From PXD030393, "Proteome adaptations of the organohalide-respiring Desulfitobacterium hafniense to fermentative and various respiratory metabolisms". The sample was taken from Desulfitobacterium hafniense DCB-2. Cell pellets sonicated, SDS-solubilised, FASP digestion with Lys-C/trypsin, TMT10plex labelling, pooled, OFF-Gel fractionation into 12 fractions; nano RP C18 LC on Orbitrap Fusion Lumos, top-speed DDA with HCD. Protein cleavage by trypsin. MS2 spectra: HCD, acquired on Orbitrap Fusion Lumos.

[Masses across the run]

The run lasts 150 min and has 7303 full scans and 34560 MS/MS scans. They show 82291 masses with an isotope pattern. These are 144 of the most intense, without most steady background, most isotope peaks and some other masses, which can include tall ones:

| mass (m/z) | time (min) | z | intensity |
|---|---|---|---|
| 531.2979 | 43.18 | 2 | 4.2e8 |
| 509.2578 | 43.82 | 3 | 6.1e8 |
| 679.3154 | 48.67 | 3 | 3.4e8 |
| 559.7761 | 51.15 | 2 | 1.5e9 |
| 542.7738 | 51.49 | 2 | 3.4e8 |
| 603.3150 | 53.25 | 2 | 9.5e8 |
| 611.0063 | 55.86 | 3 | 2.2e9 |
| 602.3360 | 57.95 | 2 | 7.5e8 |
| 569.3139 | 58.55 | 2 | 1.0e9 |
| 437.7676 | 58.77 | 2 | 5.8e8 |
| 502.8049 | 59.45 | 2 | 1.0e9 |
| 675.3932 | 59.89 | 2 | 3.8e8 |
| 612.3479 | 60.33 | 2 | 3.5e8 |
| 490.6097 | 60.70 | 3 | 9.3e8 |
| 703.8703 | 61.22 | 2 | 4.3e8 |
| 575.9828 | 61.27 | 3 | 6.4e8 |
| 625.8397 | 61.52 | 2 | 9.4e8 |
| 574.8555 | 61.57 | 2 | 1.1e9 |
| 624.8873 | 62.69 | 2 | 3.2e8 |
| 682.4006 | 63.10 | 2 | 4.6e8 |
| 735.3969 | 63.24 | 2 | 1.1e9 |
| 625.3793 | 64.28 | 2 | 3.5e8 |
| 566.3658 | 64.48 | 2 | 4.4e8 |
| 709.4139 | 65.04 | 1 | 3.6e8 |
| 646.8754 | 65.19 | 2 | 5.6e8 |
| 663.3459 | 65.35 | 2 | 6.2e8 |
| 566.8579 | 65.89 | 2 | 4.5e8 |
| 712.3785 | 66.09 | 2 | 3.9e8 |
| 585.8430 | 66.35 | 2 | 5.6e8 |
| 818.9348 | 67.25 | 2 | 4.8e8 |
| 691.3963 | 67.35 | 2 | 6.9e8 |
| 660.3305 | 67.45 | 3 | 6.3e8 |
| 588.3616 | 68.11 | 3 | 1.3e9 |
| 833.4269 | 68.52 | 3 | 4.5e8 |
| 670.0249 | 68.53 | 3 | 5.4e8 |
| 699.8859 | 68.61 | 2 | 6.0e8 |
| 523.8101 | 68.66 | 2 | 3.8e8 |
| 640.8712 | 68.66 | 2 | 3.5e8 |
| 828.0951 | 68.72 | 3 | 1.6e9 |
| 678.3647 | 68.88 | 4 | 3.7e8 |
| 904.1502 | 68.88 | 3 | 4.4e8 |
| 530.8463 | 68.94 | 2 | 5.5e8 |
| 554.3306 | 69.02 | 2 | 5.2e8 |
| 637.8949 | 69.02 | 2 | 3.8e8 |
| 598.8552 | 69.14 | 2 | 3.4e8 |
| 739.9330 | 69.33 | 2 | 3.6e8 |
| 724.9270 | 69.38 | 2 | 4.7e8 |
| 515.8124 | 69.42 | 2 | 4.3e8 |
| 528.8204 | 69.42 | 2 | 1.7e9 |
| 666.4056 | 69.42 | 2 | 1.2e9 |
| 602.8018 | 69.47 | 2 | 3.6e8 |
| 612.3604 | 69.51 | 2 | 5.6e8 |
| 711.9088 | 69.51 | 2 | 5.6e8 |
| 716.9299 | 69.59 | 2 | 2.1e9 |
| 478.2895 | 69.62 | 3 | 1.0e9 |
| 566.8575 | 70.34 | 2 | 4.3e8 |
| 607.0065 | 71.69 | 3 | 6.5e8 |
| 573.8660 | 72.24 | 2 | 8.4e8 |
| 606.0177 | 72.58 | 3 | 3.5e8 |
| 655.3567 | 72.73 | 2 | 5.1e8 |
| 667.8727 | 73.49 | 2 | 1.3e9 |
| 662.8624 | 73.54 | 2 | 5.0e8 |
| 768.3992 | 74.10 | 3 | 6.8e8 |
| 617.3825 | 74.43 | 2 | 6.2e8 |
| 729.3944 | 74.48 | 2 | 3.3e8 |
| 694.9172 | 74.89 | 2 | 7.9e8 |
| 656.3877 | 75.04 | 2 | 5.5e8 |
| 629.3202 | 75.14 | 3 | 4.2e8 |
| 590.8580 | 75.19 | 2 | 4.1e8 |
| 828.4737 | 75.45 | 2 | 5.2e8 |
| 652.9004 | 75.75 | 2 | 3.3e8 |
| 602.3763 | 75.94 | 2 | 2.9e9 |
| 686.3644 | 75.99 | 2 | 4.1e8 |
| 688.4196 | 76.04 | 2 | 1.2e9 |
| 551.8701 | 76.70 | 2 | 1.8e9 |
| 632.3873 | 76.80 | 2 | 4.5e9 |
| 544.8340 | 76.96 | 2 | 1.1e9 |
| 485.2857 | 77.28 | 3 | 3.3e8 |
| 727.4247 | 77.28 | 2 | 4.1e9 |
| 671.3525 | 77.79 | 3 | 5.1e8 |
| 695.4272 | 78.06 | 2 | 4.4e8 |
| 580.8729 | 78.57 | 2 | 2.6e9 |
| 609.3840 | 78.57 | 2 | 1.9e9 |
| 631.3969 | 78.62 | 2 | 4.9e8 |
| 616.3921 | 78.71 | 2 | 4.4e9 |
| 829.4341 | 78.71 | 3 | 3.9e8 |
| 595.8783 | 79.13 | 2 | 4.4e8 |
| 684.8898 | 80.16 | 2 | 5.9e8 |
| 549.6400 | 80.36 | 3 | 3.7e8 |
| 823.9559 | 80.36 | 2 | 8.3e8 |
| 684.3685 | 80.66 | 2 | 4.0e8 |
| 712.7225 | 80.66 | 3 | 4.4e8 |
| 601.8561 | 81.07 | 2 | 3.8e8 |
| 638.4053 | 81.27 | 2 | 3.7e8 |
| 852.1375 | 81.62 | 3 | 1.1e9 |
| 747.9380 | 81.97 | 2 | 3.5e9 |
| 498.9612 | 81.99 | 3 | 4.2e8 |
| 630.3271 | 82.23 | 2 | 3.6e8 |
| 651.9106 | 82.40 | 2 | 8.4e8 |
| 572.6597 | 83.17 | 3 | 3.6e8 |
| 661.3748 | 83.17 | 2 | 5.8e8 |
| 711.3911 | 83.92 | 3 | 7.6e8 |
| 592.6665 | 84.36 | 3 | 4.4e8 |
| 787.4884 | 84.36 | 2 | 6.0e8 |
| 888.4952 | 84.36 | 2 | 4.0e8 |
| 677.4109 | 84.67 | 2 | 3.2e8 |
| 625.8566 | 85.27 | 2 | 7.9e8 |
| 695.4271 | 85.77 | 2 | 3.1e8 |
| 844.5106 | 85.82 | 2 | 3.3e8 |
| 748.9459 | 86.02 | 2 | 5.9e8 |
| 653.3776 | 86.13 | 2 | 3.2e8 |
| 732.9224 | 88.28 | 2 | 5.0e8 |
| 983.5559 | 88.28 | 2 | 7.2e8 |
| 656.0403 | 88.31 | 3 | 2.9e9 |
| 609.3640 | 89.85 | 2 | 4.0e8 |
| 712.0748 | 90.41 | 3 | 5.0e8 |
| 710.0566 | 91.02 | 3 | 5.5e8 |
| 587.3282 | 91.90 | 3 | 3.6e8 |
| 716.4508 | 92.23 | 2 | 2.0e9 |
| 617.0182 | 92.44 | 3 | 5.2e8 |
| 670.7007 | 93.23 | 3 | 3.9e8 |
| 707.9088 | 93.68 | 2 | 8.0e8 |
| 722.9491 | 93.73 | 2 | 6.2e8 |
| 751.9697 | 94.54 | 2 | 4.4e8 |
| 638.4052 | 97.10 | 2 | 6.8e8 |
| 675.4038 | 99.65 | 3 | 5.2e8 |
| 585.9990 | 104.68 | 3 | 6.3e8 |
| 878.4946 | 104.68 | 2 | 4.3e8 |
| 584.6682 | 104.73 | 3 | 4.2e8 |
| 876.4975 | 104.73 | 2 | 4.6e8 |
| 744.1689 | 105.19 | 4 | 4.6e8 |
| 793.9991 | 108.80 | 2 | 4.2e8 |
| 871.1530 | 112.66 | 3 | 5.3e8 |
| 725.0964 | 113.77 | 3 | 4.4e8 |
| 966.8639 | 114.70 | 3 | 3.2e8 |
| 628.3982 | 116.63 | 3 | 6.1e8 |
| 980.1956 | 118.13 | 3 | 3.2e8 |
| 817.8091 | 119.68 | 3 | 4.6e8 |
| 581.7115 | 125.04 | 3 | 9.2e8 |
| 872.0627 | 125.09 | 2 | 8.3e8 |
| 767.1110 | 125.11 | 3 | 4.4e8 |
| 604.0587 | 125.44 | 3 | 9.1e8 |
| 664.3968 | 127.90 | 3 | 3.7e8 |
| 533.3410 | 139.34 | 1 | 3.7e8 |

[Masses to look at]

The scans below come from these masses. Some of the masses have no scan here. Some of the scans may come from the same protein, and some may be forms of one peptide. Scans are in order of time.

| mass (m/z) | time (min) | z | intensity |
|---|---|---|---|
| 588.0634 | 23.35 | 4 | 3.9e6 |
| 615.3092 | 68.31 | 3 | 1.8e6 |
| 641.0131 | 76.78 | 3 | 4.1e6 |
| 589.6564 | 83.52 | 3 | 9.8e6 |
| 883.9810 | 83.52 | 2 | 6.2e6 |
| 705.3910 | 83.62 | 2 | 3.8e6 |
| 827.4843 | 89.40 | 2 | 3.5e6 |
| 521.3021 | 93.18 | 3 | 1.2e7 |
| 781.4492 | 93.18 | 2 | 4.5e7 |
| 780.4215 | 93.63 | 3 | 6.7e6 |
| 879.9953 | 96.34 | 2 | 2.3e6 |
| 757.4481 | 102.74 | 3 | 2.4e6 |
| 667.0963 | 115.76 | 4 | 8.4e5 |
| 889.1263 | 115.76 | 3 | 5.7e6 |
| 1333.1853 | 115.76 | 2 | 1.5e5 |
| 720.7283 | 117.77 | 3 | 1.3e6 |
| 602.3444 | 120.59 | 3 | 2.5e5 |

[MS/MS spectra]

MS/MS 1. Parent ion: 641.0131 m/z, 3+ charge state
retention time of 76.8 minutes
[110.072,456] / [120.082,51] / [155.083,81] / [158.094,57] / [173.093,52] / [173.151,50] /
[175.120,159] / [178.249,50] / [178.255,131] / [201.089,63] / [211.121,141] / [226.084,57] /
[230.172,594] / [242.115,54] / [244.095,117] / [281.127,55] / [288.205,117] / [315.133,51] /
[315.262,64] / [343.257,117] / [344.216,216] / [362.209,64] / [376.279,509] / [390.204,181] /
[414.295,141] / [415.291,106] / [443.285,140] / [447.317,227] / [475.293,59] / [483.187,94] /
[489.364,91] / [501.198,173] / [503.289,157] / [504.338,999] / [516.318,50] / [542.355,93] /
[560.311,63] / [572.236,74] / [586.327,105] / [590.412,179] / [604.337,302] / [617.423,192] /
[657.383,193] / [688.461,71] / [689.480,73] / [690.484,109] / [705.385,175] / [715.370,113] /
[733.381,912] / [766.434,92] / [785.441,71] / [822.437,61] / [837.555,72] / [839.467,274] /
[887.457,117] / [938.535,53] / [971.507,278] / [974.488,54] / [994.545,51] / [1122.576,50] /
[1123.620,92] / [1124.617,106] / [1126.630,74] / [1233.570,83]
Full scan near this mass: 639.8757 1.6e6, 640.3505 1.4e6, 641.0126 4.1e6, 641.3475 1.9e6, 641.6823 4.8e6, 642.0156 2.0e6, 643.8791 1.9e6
Peptide call: [TMT6plex]-C[Carbamidomethyl]LTEPGSGSDALGAK[TMT6plex]
Probability correct: 99%
From: Acyl-CoA dehydrogenase domain protein (Dhaf_4530, B8FWN3)
Matched peaks: 155.083 is int PG, 230.172 is whole tag, 242.115 is int PGS, 362.209 is a1, 376.279 is y1, 390.204 is b1, 447.317 is y2, 475.293 is a2, 501.198 is int PGSGSD, 503.289 is b2, 504.338 is y3, 586.327 is b3-H2O, 604.337 is b3, 617.423 is y4, 688.461 is y5, 705.385 is a4, 715.370 is b4-H2O, 733.381 is b4, 887.457 is b6, 974.488 is b7, 1233.570 is b10

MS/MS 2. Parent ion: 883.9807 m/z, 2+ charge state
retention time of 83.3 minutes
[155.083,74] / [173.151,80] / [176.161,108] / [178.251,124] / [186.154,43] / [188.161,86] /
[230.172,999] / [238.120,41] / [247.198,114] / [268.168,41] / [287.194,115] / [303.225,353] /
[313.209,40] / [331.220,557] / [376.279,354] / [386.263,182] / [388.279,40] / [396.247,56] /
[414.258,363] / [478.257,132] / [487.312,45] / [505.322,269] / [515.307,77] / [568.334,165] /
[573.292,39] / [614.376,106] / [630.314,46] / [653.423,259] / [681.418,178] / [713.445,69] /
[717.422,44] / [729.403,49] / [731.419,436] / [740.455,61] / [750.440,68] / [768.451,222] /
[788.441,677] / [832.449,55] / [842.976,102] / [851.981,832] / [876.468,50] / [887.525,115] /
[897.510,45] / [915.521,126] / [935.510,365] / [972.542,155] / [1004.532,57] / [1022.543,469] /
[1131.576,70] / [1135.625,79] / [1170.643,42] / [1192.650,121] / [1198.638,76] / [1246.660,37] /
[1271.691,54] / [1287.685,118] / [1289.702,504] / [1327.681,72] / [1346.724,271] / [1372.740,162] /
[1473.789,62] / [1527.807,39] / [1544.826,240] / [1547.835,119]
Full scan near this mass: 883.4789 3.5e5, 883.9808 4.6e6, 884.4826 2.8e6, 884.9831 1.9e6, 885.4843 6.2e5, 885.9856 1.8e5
Peptide call: [TMT6plex]-TM[Oxidation]PGLSFGPEEK[TMT6plex]
Probability correct: 99%
From: Acyl-CoA dehydrogenase domain protein (Dhaf_4530, B8FWN3)
Matched peaks: 155.083 is int PG, 230.172 is whole tag, 268.168 is int PGL, 303.225 is a1, 331.220 is b1, 376.279 is y1, 414.258 is b2-CH4SO, 478.257 is b2, 487.312 is y2-H2O, 505.322 is y2, 568.334 is b4-CH4SO, 681.418 is b5-CH4SO, 731.419 is y4, 768.451 is b6-CH4SO, 788.441 is y5, 832.449 is b6, 851.981 is precursor-CH4SO 2+, 915.521 is b7-CH4SO, 935.510 is y6, 972.542 is b8-CH4SO, 1004.532 is y7-H2O, 1022.543 is y7, 1135.625 is y8, 1192.650 is y9, 1198.638 is b10-CH4SO, 1271.691 is y10-H2O, 1289.702 is y10, 1327.681 is b11-CH4SO, 1372.740 is y11-CH4SO

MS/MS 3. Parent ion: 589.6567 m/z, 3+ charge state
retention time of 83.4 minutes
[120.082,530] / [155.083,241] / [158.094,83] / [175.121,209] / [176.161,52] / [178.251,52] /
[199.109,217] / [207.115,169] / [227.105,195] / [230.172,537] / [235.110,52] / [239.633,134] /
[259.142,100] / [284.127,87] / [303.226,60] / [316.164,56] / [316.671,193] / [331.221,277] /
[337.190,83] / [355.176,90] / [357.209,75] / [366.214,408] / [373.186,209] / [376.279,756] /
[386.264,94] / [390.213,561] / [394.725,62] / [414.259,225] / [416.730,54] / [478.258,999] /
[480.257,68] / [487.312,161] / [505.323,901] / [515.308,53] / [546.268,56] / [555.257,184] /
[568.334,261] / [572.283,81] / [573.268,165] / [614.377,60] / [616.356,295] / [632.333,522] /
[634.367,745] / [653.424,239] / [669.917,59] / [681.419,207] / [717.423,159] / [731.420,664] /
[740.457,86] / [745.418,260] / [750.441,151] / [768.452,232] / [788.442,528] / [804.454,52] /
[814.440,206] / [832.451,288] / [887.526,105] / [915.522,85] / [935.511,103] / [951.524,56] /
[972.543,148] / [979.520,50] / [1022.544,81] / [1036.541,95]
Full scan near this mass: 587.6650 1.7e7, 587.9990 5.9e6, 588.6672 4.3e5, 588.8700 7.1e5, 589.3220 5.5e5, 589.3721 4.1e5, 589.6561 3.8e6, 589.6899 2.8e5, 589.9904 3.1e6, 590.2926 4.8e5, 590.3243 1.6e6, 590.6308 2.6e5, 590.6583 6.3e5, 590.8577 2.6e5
Same neutral mass as scan 2, at another charge and at about the same time. Recurring here: scan 2's b2, b6, y1, y2, y4, y5, y6 and y7.
Peptide call: [TMT6plex]-TM[Oxidation]PGLSFGPEEK[TMT6plex]
Probability correct: 99%
From: Acyl-CoA dehydrogenase domain protein (Dhaf_4530, B8FWN3)
Matched peaks: 120.082 is imm(F), 155.083 is int PG, 199.109 is int PE-CO, 207.115 is int SF-CO, 227.105 is int PE, 230.172 is whole tag, 235.110 is int SF, 284.127 is int GPE, 303.226 is a1, 331.221 is b1, 357.209 is y4-H2O 2+, 366.214 is y4 2+, 376.279 is y1, 394.725 is y5 2+, 414.259 is b2-CH4SO, 478.258 is b2, 487.312 is y2-H2O, 505.323 is y2, 568.334 is b4-CH4SO, 616.356 is y3-H2O, 632.333 is b4, 634.367 is y3, 681.419 is b5-CH4SO, 717.423 is a5, 731.420 is y4, 745.418 is b5, 768.452 is b6-CH4SO, 788.442 is y5, 804.454 is a6, 814.440 is b6-H2O, 832.451 is b6, 915.522 is b7-CH4SO, 935.511 is y6, 951.524 is a7, 972.543 is b8-CH4SO, 979.520 is b7, 1022.544 is y7, 1036.541 is b8

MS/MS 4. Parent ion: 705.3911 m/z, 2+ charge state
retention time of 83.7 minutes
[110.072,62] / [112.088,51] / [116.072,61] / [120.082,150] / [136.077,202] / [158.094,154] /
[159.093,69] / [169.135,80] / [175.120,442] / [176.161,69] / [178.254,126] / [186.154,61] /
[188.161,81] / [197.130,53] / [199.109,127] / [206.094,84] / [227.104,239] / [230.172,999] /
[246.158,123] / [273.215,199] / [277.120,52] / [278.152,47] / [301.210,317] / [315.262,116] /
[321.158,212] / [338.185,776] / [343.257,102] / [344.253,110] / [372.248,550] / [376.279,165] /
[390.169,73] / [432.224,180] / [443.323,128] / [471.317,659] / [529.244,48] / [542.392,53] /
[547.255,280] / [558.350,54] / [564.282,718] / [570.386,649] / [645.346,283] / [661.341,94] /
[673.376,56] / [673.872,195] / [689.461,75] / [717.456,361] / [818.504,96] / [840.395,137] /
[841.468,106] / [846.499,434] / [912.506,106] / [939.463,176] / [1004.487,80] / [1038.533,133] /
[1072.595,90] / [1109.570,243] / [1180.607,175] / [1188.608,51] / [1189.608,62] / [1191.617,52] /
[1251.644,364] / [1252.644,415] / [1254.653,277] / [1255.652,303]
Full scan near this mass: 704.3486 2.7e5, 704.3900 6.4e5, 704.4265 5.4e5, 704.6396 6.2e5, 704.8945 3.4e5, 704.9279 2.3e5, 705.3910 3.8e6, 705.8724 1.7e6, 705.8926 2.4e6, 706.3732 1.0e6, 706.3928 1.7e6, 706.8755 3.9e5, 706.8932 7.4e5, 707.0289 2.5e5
Peptide call: [TMT6plex]-AAVVFEPEYR
Probability correct: 99%
From: TsaA-like domain-containing protein (Dhaf_2238, B8FSQ9)
Matched peaks: 112.088 is imm(R-NH3), 120.082 is imm(F), 136.077 is imm(Y), 158.094 is y1-NH3, 175.120 is y1, 199.109 is int EP-CO, 227.104 is int EP, 230.172 is whole tag, 273.215 is a1, 277.120 is int FE, 301.210 is b1, 321.158 is y2-NH3, 338.185 is y2, 344.253 is a2, 372.248 is b2, 390.169 is int PEY, 443.323 is a3, 471.317 is b3, 542.392 is a4, 547.255 is y4-NH3, 564.282 is y4, 570.386 is b4, 689.461 is a5, 717.456 is b5, 818.504 is a6, 840.395 is y6, 846.499 is b6, 939.463 is y7, 1038.533 is y8, 1072.595 is b8, 1109.570 is y9

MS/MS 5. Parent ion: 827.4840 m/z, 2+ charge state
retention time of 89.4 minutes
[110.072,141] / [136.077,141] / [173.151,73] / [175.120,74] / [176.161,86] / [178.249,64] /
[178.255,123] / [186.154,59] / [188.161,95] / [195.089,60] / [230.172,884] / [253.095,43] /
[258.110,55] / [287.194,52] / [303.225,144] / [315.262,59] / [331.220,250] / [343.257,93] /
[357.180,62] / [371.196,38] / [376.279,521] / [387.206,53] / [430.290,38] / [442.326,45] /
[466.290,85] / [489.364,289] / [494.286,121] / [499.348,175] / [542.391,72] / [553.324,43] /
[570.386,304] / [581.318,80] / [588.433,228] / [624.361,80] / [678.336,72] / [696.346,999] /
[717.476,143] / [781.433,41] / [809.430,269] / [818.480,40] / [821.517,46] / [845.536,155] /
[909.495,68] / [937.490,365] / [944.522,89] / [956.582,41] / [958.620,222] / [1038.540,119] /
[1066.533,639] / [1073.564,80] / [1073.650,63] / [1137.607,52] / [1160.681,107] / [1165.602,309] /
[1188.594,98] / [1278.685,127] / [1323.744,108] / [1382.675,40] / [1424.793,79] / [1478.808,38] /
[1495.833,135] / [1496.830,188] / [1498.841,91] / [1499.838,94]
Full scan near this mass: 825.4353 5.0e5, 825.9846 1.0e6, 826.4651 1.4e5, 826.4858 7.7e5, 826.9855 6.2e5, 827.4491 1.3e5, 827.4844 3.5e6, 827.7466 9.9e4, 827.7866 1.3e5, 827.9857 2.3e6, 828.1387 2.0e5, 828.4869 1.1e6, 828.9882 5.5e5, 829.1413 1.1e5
Peptide call: [TMT6plex]-TYSDIQEVIK[TMT6plex]
Probability correct: 99%
From: DUF4367 domain-containing protein (Dhaf_3810, B8FRR6)
Matched peaks: 136.077 is imm(Y), 230.172 is whole tag, 258.110 is int QE, 303.225 is a1, 331.220 is b1, 357.180 is int DIQ, 371.196 is int IQE, 376.279 is y1, 466.290 is a2, 489.364 is y2, 494.286 is b2, 553.324 is a3, 581.318 is b3, 588.433 is y3, 678.336 is b4-H2O, 696.346 is b4, 717.476 is y4, 781.433 is a5, 809.430 is b5, 818.480 is precursor-H2O 2+, 845.536 is y5, 909.495 is a6, 937.490 is b6, 958.620 is y6, 1038.540 is a7, 1066.533 is b7, 1073.650 is y7, 1137.607 is a8, 1160.681 is y8, 1165.602 is b8, 1278.685 is b9, 1323.744 is y9
Likely co-fragmented peptide: [TMT6plex]-LVGAPPGYIGHDEGGQLTEAIR (3+), giving 175.120 is y1, 442.326 is b2, 499.348 is b3, 570.386 is b4, 821.517 is b7, 944.522 is y9, 1073.564 is y10, 1188.594 is y11, 1382.675 is y13

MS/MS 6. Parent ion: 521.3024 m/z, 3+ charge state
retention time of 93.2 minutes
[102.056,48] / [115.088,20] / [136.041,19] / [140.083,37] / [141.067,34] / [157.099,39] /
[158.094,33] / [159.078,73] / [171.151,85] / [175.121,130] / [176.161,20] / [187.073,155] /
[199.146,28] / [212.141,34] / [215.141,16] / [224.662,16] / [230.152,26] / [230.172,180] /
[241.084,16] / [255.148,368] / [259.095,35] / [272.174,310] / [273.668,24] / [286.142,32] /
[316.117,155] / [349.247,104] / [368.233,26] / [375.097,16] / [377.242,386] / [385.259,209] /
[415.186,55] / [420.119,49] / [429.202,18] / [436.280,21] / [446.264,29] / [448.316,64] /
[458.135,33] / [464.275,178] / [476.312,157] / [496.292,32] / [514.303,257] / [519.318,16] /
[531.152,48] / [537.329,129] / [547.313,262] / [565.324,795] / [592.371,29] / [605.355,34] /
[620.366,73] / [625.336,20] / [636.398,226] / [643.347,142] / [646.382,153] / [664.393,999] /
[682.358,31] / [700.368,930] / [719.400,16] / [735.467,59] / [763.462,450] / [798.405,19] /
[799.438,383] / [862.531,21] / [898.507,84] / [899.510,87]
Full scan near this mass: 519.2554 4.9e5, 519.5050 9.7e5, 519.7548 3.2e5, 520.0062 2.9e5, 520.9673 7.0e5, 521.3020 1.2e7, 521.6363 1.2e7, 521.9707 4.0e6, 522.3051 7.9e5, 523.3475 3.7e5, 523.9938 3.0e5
Peptide call: [TMT6plex]-FSTVVVGEEIPR
Probability correct: 99%
From: Acyl-CoA dehydrogenase domain protein (Dhaf_4530, B8FWN3)
Matched peaks: 102.056 is imm(E), 157.099 is int VG, 158.094 is y1-NH3, 159.078 is int GE-CO, 171.151 is int VV-CO, 175.121 is y1, 187.073 is int GE, 199.146 is int VV, 230.172 is whole tag, 241.084 is int EE-H2O, 255.148 is y2-NH3, 259.095 is int EE, 272.174 is y2, 286.142 is int VGE, 316.117 is int GEE, 349.247 is a1, 368.233 is y3-NH3, 377.242 is b1, 385.259 is y3, 415.186 is int VGEE, 429.202 is int GEEI, 436.280 is a2, 446.264 is b2-H2O, 464.275 is b2, 496.292 is y4-H2O, 514.303 is y4, 537.329 is a3, 547.313 is b3-H2O, 565.324 is b3, 625.336 is y5-H2O, 636.398 is a4, 643.347 is y5, 646.382 is b4-H2O, 664.393 is b4, 682.358 is y6-H2O, 700.368 is y6, 735.467 is a5, 763.462 is b5, 799.438 is y7, 862.531 is b6, 898.507 is y8, 899.510 is y8 isotope

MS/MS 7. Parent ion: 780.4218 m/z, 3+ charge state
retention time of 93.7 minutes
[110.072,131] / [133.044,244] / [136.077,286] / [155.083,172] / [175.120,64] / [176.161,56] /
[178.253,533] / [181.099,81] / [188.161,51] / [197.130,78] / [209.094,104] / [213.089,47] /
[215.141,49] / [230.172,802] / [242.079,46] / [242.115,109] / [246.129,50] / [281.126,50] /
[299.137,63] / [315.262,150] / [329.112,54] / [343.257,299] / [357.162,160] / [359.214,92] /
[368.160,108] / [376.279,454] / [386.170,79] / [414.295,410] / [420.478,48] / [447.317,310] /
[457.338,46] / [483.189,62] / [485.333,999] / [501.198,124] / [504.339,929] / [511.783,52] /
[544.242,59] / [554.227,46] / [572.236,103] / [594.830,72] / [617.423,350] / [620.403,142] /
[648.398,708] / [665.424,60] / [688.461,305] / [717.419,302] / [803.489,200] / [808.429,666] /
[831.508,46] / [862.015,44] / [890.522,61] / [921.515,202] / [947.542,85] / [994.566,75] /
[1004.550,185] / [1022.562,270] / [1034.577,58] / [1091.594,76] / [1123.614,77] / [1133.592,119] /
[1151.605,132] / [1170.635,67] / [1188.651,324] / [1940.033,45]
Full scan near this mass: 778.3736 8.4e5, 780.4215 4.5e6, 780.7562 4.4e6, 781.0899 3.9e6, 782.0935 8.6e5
Against scan 1, the neutral mass is about 418.23 Da heavier. The peaks in common include scan 1's y1, y2, y3, y4 and y5. Shifted by that mass: scan 1's b1 to 808.429 (b5 here), b2 to 921.515 (b6 here), b3 to 1022.562 (b7 here), b4 to 1151.605 (b8 here).
Peptide call: [TMT6plex]-IAAYC[Carbamidomethyl]LTEPGSGSDALGAK[TMT6plex]
Probability correct: 99%
From: Acyl-CoA dehydrogenase domain protein (Dhaf_4530, B8FWN3)
Matched peaks: 133.044 is imm(C(cam)), 136.077 is imm(Y), 155.083 is int PG, 197.130 is int LT-H2O, 215.141 is int LT, 230.172 is whole tag, 242.115 is int PGS, 299.137 is int PGSG, 315.262 is a1, 343.257 is b1, 376.279 is y1, 386.170 is int PGSGS, 414.295 is b2, 447.317 is y2, 457.338 is a3, 485.333 is b3, 501.198 is int PGSGSD, 504.339 is y3, 594.830 is y11 2+, 617.423 is y4, 620.403 is a4, 648.398 is b4, 688.461 is y5, 803.489 is y6, 808.429 is b5, 890.522 is y7, 921.515 is b6, 947.542 is y8, 994.566 is a7, 1004.550 is b7-H2O, 1022.562 is b7, 1034.577 is y9, 1091.594 is y10, 1123.614 is a8, 1133.592 is b8-H2O, 1151.605 is b8, 1170.635 is y11-H2O, 1188.651 is y11

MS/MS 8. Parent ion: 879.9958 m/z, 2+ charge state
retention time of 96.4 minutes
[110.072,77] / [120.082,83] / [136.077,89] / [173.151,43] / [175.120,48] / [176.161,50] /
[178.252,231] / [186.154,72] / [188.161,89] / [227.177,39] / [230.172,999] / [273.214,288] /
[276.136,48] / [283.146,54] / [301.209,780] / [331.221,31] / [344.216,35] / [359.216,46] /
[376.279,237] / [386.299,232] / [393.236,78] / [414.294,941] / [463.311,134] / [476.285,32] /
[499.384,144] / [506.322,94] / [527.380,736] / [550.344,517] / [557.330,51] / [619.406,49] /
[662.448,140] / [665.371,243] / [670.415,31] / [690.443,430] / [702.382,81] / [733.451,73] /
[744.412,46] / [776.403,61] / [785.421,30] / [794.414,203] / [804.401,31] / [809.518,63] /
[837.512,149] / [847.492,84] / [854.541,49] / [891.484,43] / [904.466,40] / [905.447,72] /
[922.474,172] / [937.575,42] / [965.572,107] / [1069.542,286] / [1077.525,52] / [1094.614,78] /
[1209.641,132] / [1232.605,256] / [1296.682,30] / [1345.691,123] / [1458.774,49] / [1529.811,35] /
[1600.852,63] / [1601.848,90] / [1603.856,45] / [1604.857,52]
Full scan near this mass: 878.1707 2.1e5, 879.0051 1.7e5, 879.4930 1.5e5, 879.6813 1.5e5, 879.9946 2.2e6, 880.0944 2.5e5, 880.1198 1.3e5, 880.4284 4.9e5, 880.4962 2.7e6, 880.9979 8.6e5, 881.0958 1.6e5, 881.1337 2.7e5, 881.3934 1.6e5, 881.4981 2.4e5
Peptide call: [TMT6plex]-ALLYFQEDSSK[TMT6plex]
Probability correct: 99%
From: DUF4367 domain-containing protein (Dhaf_3810, B8FRR6)
Matched peaks: 120.082 is imm(F), 136.077 is imm(Y), 227.177 is int LL, 230.172 is whole tag, 273.214 is a1, 276.136 is int FQ, 301.209 is b1, 376.279 is y1, 386.299 is a2, 414.294 is b2, 463.311 is y2, 499.384 is a3, 527.380 is b3, 550.344 is y3, 662.448 is a4, 665.371 is y4, 690.443 is b4, 776.403 is y5-H2O, 794.414 is y5, 809.518 is a5, 837.512 is b5, 904.466 is y6-H2O, 905.447 is y6-NH3, 922.474 is y6, 937.575 is a6, 965.572 is b6, 1069.542 is y7, 1094.614 is b7, 1209.641 is b8, 1232.605 is y8, 1296.682 is b9, 1345.691 is y9, 1458.774 is y10

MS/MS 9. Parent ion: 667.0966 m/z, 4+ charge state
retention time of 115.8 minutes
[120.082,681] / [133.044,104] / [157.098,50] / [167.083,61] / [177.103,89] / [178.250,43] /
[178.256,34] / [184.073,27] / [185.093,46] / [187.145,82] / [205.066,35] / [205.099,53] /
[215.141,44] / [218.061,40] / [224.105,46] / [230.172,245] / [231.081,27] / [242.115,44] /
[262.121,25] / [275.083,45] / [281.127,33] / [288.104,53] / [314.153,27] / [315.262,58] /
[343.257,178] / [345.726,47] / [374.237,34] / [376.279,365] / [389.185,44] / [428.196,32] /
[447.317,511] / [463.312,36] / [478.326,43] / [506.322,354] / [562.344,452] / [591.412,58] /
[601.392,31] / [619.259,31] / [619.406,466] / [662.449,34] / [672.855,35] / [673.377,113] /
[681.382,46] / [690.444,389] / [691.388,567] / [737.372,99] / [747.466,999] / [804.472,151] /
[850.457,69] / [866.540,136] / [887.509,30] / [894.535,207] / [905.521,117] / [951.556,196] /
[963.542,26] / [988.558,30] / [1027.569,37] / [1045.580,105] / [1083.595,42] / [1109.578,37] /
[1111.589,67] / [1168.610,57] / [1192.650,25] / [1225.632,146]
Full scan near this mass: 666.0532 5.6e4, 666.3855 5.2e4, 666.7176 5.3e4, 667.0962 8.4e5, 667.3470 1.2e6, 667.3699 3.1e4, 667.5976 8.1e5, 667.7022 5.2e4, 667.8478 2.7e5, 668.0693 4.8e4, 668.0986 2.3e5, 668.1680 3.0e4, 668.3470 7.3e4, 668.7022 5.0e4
Peptide call: [TMT6plex]-LYLAGFGC[Carbamidomethyl]GGPSFGM[Oxidation]TLEDAK[TMT6plex]
Probability correct: 99%
From: HesB/YadR/YfhF-family protein (Dhaf_3213, B8G1I0)
Matched peaks: 120.082 is imm(F), 133.044 is imm(C(cam)), 157.098 is int PS-CO, 167.083 is int PS-H2O, 177.103 is int GF-CO, 185.093 is int PS, 187.145 is int TL-CO, 205.066 is int GM[Oxidation], 205.099 is int GF, 215.141 is int TL, 218.061 is int GC[Carbamidomethyl], 224.105 is int GPS-H2O, 230.172 is whole tag, 242.115 is int GPS, 262.121 is int GFG, 275.083 is int GC[Carbamidomethyl]G, 315.262 is a1, 343.257 is b1, 376.279 is y1, 389.185 is int GPSF, 447.317 is y2, 478.326 is a2, 506.322 is b2, 562.344 is y3, 591.412 is a3, 601.392 is b3-H2O, 619.406 is b3, 662.449 is a4, 673.377 is y4-H2O, 690.444 is b4, 691.388 is y4, 747.466 is b5, 804.472 is y5, 866.540 is a6, 887.509 is y6-H2O, 894.535 is b6, 905.521 is y6, 951.556 is b7, 988.558 is y7-CH4SO, 1045.580 is y8-CH4SO, 1083.595 is a8, 1109.578 is y8, 1111.589 is b8, 1168.610 is b9, 1192.650 is y9-CH4SO, 1225.632 is b10

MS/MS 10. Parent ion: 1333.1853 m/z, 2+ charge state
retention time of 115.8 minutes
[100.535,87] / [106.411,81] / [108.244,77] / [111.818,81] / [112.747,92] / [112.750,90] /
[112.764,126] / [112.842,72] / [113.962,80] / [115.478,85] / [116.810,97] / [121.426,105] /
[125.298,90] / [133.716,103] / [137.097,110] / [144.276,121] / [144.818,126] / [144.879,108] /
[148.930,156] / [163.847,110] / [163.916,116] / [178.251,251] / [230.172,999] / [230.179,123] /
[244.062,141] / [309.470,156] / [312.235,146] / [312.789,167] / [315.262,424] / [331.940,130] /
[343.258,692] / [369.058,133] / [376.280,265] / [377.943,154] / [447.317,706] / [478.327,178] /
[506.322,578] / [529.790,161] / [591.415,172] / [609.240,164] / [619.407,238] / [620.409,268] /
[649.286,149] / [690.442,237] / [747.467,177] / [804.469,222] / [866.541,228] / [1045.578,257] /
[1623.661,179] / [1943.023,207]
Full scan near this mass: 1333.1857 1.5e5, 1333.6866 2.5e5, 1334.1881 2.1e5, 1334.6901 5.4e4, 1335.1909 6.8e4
Same neutral mass as scan 9, in a different charge state and at about the same time. The peaks in common include scan 9's b1, b2, b3, b4, b5, y1, y2 and y5.
Peptide call: [TMT6plex]-LYLAGFGC[Carbamidomethyl]GGPSFGM[Oxidation]TLEDAK[TMT6plex]
Probability correct: 90%
From: HesB/YadR/YfhF-family protein (Dhaf_3213, B8G1I0)
Matched peaks: 230.172 is whole tag, 315.262 is a1, 343.258 is b1, 376.280 is y1, 447.317 is y2, 478.327 is a2, 506.322 is b2, 591.415 is a3, 619.407 is b3, 690.442 is b4, 747.467 is b5, 804.469 is y5, 1045.578 is y8-CH4SO

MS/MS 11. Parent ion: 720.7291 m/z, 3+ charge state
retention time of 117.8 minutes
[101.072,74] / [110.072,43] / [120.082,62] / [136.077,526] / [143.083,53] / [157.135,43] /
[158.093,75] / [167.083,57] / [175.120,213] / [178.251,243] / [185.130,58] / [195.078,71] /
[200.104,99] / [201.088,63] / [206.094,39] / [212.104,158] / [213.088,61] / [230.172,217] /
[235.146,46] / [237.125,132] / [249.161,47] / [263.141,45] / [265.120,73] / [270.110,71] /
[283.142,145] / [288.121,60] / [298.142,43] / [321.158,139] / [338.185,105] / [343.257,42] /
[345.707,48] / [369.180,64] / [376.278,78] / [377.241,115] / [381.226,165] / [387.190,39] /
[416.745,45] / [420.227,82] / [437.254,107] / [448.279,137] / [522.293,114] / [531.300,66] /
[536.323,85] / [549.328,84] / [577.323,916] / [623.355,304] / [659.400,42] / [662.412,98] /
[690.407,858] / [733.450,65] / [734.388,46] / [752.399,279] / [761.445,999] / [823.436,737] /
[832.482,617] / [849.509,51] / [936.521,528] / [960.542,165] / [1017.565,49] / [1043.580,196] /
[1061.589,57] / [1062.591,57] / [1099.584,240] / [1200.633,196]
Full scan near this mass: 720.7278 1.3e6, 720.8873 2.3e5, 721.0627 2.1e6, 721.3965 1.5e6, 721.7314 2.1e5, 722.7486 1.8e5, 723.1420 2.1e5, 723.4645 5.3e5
Peptide call: [TMT6plex]-FAEIAAQTYLAESVVYR
Probability correct: 99%
From: Acyl-CoA dehydrogenase domain protein (Dhaf_4530, B8FWN3)
Matched peaks: 101.072 is imm(Q), 120.082 is imm(F), 136.077 is imm(Y), 143.083 is int AA, 157.135 is int IA-CO, 158.093 is y1-NH3, 175.120 is y1, 185.130 is int IA, 200.104 is int AQ, 201.088 is int AE, 230.172 is whole tag, 235.146 is int VY-CO, 237.125 is int TY-CO, 263.141 is int VY, 265.120 is int TY, 270.110 is int AES-H2O, 288.121 is int AES, 321.158 is y2-NH3, 338.185 is y2, 377.241 is b1, 387.190 is int AESV, 420.227 is y3-NH3, 437.254 is y3, 448.279 is b2, 536.323 is y4, 549.328 is a3, 577.323 is b3, 623.355 is y5, 662.412 is a4, 690.407 is b4, 733.450 is a5, 734.388 is y6-H2O, 752.399 is y6, 761.445 is b5, 823.436 is y7, 832.482 is b6, 936.521 is y8, 960.542 is b7, 1043.580 is b8-H2O, 1061.589 is b8, 1062.591 is b8 isotope, 1099.584 is y9, 1200.633 is y10

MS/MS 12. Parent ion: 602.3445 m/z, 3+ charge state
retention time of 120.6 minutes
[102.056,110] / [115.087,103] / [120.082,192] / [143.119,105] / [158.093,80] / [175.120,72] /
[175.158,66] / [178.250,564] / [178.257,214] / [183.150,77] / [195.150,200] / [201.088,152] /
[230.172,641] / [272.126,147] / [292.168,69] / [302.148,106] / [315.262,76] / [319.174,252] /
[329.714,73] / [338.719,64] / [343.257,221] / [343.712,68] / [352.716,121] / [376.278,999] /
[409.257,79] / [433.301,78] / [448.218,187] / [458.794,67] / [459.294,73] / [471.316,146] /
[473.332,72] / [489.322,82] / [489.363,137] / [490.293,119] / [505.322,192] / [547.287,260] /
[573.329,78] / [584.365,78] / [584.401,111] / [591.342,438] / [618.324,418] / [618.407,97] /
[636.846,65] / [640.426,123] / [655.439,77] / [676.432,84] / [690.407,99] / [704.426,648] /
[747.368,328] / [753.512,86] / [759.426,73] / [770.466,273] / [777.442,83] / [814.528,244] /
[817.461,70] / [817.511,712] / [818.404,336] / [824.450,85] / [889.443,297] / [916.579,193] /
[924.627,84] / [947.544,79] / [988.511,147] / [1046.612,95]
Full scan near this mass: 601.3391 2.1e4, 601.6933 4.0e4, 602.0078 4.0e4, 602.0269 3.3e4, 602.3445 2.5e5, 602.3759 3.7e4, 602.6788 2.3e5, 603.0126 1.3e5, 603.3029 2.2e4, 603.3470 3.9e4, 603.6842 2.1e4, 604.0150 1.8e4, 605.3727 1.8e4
Peptide call: [TMT6plex]-LM[Oxidation]TLLVAAEAVESGR
Probability correct: 99%
From: serine-type D-Ala-D-Ala carboxypeptidase (Dhaf_3443, B8FPM9)
Matched peaks: 102.056 is imm(E), 158.093 is y1-NH3, 175.120 is y1, 201.088 is int AE, 230.172 is whole tag, 272.126 is int AAE, 302.148 is y3-NH3, 315.262 is a1, 319.174 is y3, 343.257 is b1, 448.218 is y4, 490.293 is b2, 547.287 is y5, 573.329 is b3-H2O, 591.342 is b3, 618.324 is y6, 640.426 is b4-CH4SO, 676.432 is a4, 704.426 is b4, 747.368 is y7, 753.512 is b5-CH4SO, 817.511 is b5, 818.404 is y8, 889.443 is y9, 916.579 is b6, 988.511 is y10

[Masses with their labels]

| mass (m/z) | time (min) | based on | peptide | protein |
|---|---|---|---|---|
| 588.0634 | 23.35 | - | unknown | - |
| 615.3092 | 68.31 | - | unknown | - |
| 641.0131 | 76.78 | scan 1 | [TMT6plex]-C[Carbamidomethyl]LTEPGSGSDALGAK[TMT6plex] | Acyl-CoA dehydrogenase domain protein (B8FWN3) |
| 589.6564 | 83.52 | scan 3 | [TMT6plex]-TM[Oxidation]PGLSFGPEEK[TMT6plex] | Acyl-CoA dehydrogenase domain protein (B8FWN3) |
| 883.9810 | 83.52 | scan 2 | [TMT6plex]-TM[Oxidation]PGLSFGPEEK[TMT6plex] | Acyl-CoA dehydrogenase domain protein (B8FWN3) |
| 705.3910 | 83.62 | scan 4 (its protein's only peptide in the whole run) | [TMT6plex]-AAVVFEPEYR | TsaA-like domain-containing protein (B8FSQ9) (rests on one peptide) |
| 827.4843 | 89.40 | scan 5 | [TMT6plex]-TYSDIQEVIK[TMT6plex] | DUF4367 domain-containing protein (B8FRR6) |
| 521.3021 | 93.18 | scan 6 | [TMT6plex]-FSTVVVGEEIPR | Acyl-CoA dehydrogenase domain protein (B8FWN3) |
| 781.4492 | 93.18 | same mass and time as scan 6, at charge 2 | [TMT6plex]-FSTVVVGEEIPR | Acyl-CoA dehydrogenase domain protein (B8FWN3) |
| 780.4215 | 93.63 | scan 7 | [TMT6plex]-IAAYC[Carbamidomethyl]LTEPGSGSDALGAK[TMT6plex] | Acyl-CoA dehydrogenase domain protein (B8FWN3) |
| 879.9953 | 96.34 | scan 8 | [TMT6plex]-ALLYFQEDSSK[TMT6plex] | DUF4367 domain-containing protein (B8FRR6) |
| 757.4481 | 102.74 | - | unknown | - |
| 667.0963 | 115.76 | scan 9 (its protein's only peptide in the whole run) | [TMT6plex]-LYLAGFGC[Carbamidomethyl]GGPSFGM[Oxidation]TLEDAK[TMT6plex] | HesB/YadR/YfhF-family protein (B8G1I0) (rests on one peptide) |
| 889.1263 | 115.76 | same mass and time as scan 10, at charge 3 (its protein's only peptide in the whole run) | [TMT6plex]-LYLAGFGC[Carbamidomethyl]GGPSFGM[Oxidation]TLEDAK[TMT6plex] | HesB/YadR/YfhF-family protein (B8G1I0) (rests on one peptide) |
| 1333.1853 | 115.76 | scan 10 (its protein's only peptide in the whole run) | [TMT6plex]-LYLAGFGC[Carbamidomethyl]GGPSFGM[Oxidation]TLEDAK[TMT6plex] | HesB/YadR/YfhF-family protein (B8G1I0) (rests on one peptide) |
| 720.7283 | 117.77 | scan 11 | [TMT6plex]-FAEIAAQTYLAESVVYR | Acyl-CoA dehydrogenase domain protein (B8FWN3) |
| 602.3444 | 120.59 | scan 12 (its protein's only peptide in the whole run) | [TMT6plex]-LM[Oxidation]TLLVAAEAVESGR | serine-type D-Ala-D-Ala carboxypeptidase (B8FPM9) (rests on one peptide) |

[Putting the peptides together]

- Scans 1, 2, 3, 6, 7 and 11: 5 peptides of Acyl-CoA dehydrogenase domain protein (Dhaf_4530, B8FWN3). These scans cover residues 91-102, 143-161, 209-220 and 305-321 of its 591 residues.
- Scans 5 and 8: 2 peptides of DUF4367 domain-containing protein (Dhaf_3810, B8FRR6). These scans cover residues 161-170 and 202-212 of its 289 residues.